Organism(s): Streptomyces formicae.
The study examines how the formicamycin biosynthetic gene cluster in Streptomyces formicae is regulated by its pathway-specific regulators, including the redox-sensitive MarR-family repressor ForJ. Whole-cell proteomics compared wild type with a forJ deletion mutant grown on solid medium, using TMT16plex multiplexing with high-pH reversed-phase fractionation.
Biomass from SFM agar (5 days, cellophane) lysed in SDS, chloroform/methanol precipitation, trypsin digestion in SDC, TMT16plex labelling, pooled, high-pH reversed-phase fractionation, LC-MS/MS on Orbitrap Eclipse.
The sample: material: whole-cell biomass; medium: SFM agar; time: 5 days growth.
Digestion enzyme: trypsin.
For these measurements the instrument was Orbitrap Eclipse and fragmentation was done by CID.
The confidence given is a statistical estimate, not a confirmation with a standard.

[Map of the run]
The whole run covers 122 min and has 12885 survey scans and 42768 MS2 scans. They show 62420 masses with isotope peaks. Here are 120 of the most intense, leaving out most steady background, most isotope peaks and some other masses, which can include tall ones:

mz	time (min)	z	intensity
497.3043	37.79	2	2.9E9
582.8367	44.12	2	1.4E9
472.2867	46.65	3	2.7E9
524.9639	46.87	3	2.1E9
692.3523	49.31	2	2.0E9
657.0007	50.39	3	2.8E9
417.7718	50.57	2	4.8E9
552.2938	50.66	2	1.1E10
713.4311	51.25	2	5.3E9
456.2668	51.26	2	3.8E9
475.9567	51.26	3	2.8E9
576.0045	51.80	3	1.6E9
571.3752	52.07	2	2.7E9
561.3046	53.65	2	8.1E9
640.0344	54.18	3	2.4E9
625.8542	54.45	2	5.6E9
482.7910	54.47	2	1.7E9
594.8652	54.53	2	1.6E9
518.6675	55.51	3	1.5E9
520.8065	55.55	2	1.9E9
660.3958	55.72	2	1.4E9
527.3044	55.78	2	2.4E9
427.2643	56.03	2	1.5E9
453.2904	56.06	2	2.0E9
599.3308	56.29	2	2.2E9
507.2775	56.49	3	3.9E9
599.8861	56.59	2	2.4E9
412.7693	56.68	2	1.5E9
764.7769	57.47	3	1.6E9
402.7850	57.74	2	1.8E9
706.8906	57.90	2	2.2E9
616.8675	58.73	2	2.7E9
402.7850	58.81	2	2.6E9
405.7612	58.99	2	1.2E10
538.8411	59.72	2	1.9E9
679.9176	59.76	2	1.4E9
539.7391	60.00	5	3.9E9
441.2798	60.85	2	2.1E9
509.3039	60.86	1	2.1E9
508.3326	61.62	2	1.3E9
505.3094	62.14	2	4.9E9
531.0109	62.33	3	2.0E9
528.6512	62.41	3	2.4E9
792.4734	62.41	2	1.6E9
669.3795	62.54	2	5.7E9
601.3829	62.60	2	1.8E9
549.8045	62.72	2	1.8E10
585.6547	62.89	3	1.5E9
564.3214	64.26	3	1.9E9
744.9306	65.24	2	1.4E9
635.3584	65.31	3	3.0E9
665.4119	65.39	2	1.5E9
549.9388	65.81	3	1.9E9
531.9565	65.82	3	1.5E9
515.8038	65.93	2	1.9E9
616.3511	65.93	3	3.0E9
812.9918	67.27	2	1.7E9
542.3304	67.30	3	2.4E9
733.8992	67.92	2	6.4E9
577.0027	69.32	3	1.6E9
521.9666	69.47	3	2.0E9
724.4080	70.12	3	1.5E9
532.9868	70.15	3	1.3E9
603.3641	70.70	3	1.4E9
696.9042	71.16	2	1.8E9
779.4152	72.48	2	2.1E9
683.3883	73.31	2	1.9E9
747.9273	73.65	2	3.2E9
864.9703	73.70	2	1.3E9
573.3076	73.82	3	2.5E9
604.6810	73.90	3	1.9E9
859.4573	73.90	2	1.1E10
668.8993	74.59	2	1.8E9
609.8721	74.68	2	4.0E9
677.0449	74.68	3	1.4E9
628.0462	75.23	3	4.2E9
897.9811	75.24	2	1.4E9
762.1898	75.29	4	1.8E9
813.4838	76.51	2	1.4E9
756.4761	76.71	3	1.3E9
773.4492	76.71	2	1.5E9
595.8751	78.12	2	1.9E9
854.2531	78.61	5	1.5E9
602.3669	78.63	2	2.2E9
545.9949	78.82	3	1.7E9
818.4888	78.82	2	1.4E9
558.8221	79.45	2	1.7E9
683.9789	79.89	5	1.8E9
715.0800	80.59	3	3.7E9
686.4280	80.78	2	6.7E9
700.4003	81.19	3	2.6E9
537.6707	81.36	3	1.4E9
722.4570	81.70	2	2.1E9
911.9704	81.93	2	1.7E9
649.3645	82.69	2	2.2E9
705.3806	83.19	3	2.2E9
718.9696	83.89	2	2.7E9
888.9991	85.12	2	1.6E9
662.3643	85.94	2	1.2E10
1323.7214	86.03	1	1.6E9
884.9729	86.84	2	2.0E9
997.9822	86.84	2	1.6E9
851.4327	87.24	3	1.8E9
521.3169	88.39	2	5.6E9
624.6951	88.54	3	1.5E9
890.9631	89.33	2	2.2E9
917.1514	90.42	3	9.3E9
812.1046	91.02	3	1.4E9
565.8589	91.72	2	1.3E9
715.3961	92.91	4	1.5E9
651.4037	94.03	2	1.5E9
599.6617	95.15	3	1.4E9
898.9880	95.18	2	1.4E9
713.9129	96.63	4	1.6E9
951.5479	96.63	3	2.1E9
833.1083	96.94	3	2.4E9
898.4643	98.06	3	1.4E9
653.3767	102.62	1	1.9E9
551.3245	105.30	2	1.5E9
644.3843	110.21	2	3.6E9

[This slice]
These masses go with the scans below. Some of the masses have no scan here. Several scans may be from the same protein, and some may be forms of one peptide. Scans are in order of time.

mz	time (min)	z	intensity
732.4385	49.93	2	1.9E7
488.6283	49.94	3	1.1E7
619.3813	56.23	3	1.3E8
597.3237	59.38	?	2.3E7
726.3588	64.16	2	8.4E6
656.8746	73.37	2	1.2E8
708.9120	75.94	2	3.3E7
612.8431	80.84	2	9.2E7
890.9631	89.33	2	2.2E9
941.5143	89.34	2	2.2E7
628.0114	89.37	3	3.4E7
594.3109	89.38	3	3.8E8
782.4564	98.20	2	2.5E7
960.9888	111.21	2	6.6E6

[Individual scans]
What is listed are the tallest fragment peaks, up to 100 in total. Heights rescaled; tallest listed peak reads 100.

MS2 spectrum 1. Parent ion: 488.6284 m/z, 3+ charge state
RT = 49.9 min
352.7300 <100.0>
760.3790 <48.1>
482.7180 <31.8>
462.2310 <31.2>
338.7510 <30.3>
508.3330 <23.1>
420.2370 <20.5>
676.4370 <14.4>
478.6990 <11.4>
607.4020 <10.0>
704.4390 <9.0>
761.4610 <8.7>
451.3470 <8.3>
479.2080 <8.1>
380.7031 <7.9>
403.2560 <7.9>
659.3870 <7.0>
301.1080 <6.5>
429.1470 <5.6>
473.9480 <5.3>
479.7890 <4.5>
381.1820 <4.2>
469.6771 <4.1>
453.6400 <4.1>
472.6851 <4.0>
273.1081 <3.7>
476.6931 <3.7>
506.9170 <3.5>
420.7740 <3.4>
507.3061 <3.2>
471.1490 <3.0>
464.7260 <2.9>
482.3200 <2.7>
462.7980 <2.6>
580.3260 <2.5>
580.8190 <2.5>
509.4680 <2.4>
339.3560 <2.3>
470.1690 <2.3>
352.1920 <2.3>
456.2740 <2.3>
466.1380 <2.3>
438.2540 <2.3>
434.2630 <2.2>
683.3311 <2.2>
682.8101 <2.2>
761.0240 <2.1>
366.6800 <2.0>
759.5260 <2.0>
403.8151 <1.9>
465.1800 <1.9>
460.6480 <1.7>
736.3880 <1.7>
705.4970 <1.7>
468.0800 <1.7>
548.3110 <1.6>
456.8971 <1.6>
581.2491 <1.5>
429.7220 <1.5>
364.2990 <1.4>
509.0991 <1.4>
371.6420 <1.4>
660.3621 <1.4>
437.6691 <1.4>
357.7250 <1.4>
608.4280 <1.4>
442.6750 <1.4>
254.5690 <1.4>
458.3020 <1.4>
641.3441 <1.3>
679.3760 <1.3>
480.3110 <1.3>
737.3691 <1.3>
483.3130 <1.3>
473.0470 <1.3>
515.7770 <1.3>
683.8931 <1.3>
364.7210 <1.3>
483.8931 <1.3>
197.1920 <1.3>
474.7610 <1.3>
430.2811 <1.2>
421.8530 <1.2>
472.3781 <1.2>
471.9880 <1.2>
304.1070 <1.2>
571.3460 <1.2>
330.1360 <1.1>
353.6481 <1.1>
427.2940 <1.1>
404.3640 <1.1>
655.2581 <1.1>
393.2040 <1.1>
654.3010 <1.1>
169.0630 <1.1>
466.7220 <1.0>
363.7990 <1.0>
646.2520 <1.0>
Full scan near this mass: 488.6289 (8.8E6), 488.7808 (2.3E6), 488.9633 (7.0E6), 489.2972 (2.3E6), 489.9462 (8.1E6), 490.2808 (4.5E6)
First choice: (tmtpro)-EPGATPVGK(tmtpro) (99%)
Protein: Thymidylate kinase (tmk, A0A291QD58)
Labelled peaks:
508.3330: y2
607.4020: y3
704.4390: y4
352.7300: y4^2+
403.2560: y5^2+
434.2630: b1
760.3790: b5
507.3061: y8-NH3^2+
641.3441: b4-H2O

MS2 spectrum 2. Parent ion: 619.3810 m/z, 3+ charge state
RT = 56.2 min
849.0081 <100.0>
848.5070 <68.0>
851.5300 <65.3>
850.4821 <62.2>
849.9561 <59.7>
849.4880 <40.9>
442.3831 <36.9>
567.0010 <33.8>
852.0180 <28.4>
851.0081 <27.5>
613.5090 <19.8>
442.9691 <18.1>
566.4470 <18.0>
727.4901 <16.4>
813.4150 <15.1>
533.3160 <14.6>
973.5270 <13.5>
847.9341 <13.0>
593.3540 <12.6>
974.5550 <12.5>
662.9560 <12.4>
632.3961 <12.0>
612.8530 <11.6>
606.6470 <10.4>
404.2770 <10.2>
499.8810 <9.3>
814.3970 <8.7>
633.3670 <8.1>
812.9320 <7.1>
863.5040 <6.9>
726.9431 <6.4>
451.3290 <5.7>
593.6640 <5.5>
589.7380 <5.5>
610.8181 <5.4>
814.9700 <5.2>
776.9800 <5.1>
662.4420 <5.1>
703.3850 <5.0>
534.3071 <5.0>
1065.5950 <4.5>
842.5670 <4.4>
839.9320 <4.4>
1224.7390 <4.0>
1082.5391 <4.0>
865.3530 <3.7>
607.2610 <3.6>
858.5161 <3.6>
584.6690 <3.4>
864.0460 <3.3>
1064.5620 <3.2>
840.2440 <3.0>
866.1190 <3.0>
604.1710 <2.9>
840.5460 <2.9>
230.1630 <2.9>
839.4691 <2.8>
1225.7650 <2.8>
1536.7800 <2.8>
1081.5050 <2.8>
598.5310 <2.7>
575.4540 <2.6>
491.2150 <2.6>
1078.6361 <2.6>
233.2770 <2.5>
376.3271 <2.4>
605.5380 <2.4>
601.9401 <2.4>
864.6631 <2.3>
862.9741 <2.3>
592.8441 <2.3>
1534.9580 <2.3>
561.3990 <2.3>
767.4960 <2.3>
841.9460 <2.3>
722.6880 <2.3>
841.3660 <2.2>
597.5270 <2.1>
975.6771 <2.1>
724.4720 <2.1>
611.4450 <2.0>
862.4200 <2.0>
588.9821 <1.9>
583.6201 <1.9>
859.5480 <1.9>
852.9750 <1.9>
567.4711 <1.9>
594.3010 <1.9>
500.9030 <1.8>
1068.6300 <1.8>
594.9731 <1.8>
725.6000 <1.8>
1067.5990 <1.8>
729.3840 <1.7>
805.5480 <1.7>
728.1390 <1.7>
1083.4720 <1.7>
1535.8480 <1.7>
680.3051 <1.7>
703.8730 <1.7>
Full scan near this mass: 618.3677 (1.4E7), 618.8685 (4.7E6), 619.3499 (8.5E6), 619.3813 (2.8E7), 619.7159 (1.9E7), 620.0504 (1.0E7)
First choice: (tmtpro)-VEVPEDK(tmtpro)K(tmtpro) (90%)
Protein: Desferrioxamine E biosynthesis protein DesD, Siderophore synthetase superfamily, group C, Siderophore synthetase component, ligase (KY5_2924, A0A291Q8I5)
Labelled peaks:
451.3290: y1
1224.7390: y5
612.8530: y5^2+
726.9431: y7^2+
404.2770: b1
533.3160: b2
632.3961: b3
858.5161: b5
973.5270: b6
703.3850: b7^2+

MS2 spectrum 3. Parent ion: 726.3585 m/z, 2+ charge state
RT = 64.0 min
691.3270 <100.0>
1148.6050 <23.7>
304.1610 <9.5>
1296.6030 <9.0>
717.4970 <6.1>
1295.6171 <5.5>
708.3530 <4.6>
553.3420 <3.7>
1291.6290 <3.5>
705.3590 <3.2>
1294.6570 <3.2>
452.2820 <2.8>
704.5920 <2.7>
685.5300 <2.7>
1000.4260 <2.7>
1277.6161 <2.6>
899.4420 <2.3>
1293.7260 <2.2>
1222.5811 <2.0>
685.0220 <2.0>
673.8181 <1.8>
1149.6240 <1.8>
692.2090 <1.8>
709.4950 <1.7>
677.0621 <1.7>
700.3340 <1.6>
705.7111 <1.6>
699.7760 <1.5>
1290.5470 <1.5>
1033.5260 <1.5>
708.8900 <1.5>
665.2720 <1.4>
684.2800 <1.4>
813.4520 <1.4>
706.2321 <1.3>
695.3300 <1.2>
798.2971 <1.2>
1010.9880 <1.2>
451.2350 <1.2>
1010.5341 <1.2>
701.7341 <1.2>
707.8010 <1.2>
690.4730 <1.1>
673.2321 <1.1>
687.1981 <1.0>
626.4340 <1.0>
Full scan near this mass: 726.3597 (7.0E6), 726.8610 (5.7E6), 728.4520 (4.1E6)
First choice: (tmtpro)-FTPYGYDER (90%)
Protein: Protein containing aminopeptidase domain (KY5_0152c, A0A291Q0F9)
Labelled peaks:
304.1610: y2
1000.4260: y8
452.2820: b1
553.3420: b2
813.4520: b4
1033.5260: b6
1277.6161: b8

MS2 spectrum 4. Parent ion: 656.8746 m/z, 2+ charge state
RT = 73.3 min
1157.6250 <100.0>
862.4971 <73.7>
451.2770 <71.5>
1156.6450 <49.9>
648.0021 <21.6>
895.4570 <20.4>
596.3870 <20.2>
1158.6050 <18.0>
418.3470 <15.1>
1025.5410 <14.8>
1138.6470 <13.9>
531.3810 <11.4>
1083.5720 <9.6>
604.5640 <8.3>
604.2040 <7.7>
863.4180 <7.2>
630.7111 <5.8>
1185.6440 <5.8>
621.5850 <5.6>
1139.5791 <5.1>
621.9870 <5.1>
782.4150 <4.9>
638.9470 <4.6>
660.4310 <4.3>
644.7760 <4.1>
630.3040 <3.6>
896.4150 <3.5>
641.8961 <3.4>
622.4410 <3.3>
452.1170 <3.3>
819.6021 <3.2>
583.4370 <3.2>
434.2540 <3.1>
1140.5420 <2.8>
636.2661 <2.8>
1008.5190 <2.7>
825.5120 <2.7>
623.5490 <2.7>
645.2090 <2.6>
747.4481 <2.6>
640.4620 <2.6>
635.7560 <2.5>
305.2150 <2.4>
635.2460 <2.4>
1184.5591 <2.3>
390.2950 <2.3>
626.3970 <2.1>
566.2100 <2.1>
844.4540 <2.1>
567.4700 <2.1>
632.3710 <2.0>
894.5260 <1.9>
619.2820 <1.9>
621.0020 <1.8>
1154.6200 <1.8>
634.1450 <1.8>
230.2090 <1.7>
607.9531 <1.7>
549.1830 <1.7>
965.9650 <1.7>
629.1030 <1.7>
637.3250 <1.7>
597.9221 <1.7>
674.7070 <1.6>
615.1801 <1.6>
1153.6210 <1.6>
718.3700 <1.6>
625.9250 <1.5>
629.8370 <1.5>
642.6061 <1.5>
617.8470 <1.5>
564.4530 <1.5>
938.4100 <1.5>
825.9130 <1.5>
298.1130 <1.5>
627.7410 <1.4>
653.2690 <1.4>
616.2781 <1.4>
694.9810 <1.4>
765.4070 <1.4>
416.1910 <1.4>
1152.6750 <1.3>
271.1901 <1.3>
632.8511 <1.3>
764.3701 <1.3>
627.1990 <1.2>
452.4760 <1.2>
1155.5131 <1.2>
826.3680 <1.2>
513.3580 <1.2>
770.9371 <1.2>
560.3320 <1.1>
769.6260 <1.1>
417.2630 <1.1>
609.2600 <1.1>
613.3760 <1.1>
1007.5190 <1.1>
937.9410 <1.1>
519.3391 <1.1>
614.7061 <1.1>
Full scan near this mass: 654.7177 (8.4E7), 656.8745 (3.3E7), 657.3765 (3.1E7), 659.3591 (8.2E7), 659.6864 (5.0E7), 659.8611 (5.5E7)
First choice: (tmtpro)-LLESDYIR (99%)
Protein: Polyketide beta-ketoacyl synthase (KY5_6669c, A0A291QJI6)
Labelled peaks:
451.2770: y3
895.4570: y7
531.3810: b2
660.4310: b3
747.4481: b4
862.4971: b5
1025.5410: b6
1138.6470: b7
434.2540: y3-NH3
764.3701: y6-H2O
513.3580: b2-H2O
844.4540: b5-H2O
1007.5190: b6-H2O
390.2950: a1
305.2150: tag ion

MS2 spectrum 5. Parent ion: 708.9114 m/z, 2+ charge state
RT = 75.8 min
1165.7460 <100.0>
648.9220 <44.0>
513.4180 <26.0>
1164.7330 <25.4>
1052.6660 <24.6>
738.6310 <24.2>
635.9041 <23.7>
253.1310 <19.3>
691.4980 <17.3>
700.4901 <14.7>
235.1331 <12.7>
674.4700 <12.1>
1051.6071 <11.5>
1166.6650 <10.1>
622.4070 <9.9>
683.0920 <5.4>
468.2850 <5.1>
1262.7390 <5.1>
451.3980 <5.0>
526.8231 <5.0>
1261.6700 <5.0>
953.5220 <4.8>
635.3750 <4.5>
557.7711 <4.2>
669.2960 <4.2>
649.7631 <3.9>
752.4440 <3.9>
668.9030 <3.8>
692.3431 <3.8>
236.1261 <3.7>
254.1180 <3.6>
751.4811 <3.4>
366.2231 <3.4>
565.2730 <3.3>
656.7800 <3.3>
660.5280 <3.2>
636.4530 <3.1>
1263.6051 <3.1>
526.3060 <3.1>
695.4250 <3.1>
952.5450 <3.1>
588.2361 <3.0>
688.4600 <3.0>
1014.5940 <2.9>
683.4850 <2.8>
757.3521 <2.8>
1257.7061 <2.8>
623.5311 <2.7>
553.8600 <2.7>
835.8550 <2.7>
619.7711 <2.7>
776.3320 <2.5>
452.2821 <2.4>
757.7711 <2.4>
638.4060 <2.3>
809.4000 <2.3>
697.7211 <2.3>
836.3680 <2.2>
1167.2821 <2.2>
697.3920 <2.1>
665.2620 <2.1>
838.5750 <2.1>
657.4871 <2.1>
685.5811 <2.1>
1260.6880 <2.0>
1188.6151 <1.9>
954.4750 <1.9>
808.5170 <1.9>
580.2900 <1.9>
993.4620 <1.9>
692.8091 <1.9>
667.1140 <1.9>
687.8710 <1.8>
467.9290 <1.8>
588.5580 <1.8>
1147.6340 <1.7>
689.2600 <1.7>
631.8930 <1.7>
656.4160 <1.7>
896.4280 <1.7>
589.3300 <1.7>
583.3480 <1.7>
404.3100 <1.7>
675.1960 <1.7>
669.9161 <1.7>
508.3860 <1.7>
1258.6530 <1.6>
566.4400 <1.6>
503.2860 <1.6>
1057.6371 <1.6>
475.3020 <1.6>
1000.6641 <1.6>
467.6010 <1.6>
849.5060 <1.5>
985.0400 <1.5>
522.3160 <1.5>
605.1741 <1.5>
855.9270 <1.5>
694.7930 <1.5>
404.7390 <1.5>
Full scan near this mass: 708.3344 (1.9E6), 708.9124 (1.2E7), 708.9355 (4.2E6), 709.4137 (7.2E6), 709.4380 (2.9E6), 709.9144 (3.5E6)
First choice: (tmtpro)-VALYGSGVLPH (75%)
Protein: Uncharacterized protein (KY5_6407c, A0A291QJ05), if the peptide is right
Labelled peaks:
253.1310: y2
366.2231: y3
522.3160: y5
475.3020: b2
751.4811: b4
808.5170: b5
952.5450: b7
1051.6071: b8
1164.7330: b9

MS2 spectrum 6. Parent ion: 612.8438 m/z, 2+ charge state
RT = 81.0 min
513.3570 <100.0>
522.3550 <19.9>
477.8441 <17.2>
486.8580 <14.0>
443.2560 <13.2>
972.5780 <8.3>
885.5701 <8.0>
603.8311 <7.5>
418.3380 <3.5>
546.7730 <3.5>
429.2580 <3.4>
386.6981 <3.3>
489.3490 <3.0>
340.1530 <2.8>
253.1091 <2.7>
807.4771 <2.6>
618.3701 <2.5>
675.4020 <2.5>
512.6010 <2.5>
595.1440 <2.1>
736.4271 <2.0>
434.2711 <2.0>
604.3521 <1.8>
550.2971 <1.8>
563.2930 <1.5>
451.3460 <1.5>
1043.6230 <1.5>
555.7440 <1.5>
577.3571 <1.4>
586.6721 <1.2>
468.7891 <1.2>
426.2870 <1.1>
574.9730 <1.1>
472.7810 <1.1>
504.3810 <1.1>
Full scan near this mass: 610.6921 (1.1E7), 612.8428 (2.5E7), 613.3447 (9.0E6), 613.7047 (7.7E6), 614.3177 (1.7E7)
First choice: (tmtpro)-LAEGPLSAY (99%)
Protein: L-arabinose-binding periplasmic protein AraF (KY5_6183, A0A291QHL6)
Labelled peaks:
253.1091: y2
340.1530: y3
550.2971: y5
489.3490: b2
618.3701: b3
675.4020: b4
885.5701: b6
972.5780: b7
1043.6230: b8
603.8311: p-H2O^2+
604.3521: p-NH3^2+

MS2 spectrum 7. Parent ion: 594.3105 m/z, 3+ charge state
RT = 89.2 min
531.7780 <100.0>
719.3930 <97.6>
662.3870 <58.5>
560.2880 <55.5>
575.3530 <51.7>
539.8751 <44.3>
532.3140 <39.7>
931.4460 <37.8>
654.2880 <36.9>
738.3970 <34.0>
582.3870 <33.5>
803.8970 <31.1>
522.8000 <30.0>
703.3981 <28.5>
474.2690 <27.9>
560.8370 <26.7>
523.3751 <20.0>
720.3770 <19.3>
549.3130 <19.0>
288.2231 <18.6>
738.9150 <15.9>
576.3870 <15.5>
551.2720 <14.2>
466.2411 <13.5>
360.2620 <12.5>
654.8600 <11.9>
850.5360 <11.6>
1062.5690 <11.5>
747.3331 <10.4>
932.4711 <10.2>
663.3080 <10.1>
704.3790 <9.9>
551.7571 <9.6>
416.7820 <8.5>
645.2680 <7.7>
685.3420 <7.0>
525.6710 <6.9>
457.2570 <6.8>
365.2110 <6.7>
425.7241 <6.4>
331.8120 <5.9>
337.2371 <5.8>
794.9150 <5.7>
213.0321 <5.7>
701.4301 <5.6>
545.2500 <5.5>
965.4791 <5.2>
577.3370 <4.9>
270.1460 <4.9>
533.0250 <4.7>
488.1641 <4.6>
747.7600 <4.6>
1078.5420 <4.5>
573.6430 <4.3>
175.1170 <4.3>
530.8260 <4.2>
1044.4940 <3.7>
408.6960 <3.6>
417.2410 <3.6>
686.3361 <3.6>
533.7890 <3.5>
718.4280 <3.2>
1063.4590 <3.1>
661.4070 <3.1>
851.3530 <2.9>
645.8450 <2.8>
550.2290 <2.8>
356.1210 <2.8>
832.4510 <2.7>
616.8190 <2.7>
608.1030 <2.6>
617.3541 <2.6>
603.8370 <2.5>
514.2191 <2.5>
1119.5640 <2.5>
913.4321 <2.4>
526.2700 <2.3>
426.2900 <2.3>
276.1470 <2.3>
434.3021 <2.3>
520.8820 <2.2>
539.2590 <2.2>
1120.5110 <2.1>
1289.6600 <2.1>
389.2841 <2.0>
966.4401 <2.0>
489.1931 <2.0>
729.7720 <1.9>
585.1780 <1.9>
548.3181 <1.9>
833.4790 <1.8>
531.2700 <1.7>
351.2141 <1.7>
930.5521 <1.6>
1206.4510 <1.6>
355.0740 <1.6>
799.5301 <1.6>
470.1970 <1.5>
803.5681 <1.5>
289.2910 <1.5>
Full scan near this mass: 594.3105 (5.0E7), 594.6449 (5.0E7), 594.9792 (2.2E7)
First choice: (tmtpro)-EDLGPDFQTWLR (99%)
Protein: UTP--glucose-1-phosphate uridylyltransferase (KY5_3383c, A0A291Q9L7)
Labelled peaks:
175.1170: y1
474.2690: y3
703.3981: y5
425.7241: y6^2+
965.4791: y7
1062.5690: y8
531.7780: y8^2+
1119.5640: y9
560.2880: y9^2+
616.8190: y10^2+
662.3870: b3
719.3930: b4
931.4460: b6
1078.5420: b7
457.2570: y3-NH3
686.3361: y5-NH3
832.4510: y6-H2O
1044.4940: y8-H2O
551.2720: y9-H2O^2+
551.7571: y9-NH3^2+
531.2700: b2-H2O
913.4321: b6-H2O
1289.6600: b9-H2O

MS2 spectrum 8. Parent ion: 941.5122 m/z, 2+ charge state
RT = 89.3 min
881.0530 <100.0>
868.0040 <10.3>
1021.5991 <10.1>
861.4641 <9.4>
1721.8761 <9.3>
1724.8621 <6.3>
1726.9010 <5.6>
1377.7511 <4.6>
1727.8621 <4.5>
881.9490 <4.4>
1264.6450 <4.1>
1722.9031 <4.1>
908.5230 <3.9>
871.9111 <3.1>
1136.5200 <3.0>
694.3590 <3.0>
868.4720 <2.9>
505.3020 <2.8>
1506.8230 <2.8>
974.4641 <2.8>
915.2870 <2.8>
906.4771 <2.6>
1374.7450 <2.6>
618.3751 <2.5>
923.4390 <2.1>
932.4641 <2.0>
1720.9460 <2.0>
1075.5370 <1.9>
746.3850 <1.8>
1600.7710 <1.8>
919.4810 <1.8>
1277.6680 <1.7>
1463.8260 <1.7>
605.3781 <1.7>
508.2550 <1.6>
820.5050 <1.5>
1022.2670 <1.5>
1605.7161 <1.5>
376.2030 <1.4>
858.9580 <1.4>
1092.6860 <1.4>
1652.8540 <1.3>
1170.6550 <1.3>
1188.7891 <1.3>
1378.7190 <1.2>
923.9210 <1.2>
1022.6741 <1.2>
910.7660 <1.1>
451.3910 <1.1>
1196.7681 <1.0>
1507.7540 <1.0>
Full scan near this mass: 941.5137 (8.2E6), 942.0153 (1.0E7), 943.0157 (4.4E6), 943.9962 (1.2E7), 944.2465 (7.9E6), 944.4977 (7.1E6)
First choice: (tmtpro)-AELQDITLGEFVSR (90%)
Protein: Sensor protein CseC (KY5_4500c, A0A291QD57)
Labelled peaks:
694.3590: y6
908.5230: y8
1021.5991: y9
1264.6450: y11
1377.7511: y12
1506.8230: y13
505.3020: b2
618.3751: b3
861.4641: b5
1374.7450: b10
1170.6550: b8-H2O

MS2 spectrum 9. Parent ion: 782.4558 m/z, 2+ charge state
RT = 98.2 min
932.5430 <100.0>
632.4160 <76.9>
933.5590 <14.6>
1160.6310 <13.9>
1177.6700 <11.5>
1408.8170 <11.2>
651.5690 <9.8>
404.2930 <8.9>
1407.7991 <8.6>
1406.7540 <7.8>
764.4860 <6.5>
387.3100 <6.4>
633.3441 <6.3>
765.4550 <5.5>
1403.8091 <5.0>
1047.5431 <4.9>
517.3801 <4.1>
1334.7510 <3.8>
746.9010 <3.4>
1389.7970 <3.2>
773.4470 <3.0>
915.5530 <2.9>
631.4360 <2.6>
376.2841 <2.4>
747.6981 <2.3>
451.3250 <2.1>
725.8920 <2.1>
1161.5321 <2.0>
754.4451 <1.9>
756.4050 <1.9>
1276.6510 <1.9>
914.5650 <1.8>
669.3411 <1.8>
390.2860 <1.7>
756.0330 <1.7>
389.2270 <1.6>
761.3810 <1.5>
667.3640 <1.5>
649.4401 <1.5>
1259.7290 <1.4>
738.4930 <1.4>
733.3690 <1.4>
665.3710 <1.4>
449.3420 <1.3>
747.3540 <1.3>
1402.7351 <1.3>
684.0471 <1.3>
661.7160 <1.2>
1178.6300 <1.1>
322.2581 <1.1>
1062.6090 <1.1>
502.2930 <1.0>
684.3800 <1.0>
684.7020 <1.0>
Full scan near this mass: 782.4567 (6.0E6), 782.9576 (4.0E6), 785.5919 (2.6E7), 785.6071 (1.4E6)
First choice: (tmtpro)-VLDPSVFDVLR (99%)
Protein: UTP--glucose-1-phosphate uridylyltransferase (KY5_3383c, A0A291Q9L7)
Labelled peaks:
502.2930: y4
932.5430: y8
1047.5431: y9
1160.6310: y10
404.2930: b1
517.3801: b2
632.4160: b3
915.5530: b6
1062.6090: b7
1177.6700: b8
1389.7970: b10
376.2841: a1
773.4470: p-H2O^2+
933.5590: y8 isotope

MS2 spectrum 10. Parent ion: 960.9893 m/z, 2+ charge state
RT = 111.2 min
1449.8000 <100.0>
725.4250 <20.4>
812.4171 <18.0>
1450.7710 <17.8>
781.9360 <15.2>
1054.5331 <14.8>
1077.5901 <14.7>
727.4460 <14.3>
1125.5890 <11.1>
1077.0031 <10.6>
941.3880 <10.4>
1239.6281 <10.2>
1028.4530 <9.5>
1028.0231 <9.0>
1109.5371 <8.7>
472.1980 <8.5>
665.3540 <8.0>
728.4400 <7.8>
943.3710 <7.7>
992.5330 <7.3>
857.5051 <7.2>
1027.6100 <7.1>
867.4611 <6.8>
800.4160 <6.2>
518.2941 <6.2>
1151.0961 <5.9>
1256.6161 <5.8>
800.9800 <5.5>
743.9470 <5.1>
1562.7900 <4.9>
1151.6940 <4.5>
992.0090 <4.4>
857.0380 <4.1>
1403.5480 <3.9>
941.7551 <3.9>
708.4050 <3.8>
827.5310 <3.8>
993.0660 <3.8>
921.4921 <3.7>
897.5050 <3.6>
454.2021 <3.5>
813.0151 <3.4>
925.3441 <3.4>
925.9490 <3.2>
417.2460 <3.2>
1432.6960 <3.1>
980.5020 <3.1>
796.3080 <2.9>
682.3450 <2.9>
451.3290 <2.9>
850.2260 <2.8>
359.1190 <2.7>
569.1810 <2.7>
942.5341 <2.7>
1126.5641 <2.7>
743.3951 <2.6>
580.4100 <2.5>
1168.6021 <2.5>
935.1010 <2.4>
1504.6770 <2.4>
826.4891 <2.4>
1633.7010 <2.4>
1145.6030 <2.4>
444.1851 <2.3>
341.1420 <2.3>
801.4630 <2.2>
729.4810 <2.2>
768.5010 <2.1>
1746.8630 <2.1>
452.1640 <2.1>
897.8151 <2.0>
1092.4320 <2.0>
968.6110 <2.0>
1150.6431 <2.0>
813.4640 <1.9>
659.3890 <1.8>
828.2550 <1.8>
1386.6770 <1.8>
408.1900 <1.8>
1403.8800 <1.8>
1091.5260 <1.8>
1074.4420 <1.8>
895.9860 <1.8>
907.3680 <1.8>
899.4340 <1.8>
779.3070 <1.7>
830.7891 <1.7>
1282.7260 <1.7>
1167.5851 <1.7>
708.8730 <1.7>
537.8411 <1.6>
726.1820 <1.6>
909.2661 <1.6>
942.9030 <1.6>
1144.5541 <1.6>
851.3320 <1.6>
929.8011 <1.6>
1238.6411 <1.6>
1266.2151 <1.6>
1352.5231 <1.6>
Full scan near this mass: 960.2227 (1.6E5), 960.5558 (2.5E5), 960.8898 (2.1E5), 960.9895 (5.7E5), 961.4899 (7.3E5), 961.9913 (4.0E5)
First choice: DGGELPLNALEFFTELR (99%)
Protein: Desferrioxamine E biosynthesis protein DesD, Siderophore synthetase superfamily, group C, Siderophore synthetase component, ligase (KY5_2924, A0A291Q8I5)
Labelled peaks:
417.2460: y3
518.2941: y4
665.3540: y5
812.4171: y6
1054.5331: y8
1125.5890: y9
1239.6281: y10
1449.8000: y12
781.9360: y13^2+
359.1190: b4
472.1980: b5
682.3450: b7
980.5020: b10
1109.5371: b11
1256.6161: b12
1504.6770: b14
1746.8630: b16
1432.6960: y12-NH3
454.2021: b5-H2O
1091.5260: b11-H2O
1238.6411: b12-H2O
1386.6770: b13-NH3

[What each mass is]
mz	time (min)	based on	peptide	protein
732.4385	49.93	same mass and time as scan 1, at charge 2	(tmtpro)-EPGATPVGK(tmtpro)	tmk
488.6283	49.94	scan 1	(tmtpro)-EPGATPVGK(tmtpro)	tmk
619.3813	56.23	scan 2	(tmtpro)-VEVPEDK(tmtpro)K(tmtpro)	Desferrioxamine E biosynthesis protein DesD, Siderophore synthetase superfamily, group C, Siderophore synthetase component, ligase (A0A291Q8I5)
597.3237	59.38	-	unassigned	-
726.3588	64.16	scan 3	(tmtpro)-FTPYGYDER	Protein containing aminopeptidase domain (A0A291Q0F9)
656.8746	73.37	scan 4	(tmtpro)-LLESDYIR	Polyketide beta-ketoacyl synthase (A0A291QJI6)
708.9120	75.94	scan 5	(tmtpro)-VALYGSGVLPH (uncertain)	Uncharacterized protein (A0A291QJ05), if the peptide is right
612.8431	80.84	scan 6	(tmtpro)-LAEGPLSAY	L-arabinose-binding periplasmic protein AraF (A0A291QHL6)
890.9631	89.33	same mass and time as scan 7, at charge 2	(tmtpro)-EDLGPDFQTWLR	UTP--glucose-1-phosphate uridylyltransferase (A0A291Q9L7)
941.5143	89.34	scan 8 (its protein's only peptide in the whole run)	(tmtpro)-AELQDITLGEFVSR	Sensor protein CseC (A0A291QD57) (rests on one peptide)
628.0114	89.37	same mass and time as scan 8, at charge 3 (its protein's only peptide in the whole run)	(tmtpro)-AELQDITLGEFVSR	Sensor protein CseC (A0A291QD57) (rests on one peptide)
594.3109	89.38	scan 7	(tmtpro)-EDLGPDFQTWLR	UTP--glucose-1-phosphate uridylyltransferase (A0A291Q9L7)
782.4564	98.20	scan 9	(tmtpro)-VLDPSVFDVLR	UTP--glucose-1-phosphate uridylyltransferase (A0A291Q9L7)
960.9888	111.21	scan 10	DGGELPLNALEFFTELR	Desferrioxamine E biosynthesis protein DesD, Siderophore synthetase superfamily, group C, Siderophore synthetase component, ligase (A0A291Q8I5)

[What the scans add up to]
- Scans 2 and 10: 2 peptides of Desferrioxamine E biosynthesis protein DesD, Siderophore synthetase superfamily, group C, Siderophore synthetase component, ligase (KY5_2924, A0A291Q8I5). These scans cover residues 81-97 and 481-488 of its 588 residues.
- Scans 7 and 9: 2 peptides of UTP--glucose-1-phosphate uridylyltransferase (KY5_3383c, A0A291Q9L7). These scans cover residues 217-227 and 286-297 of its 304 residues.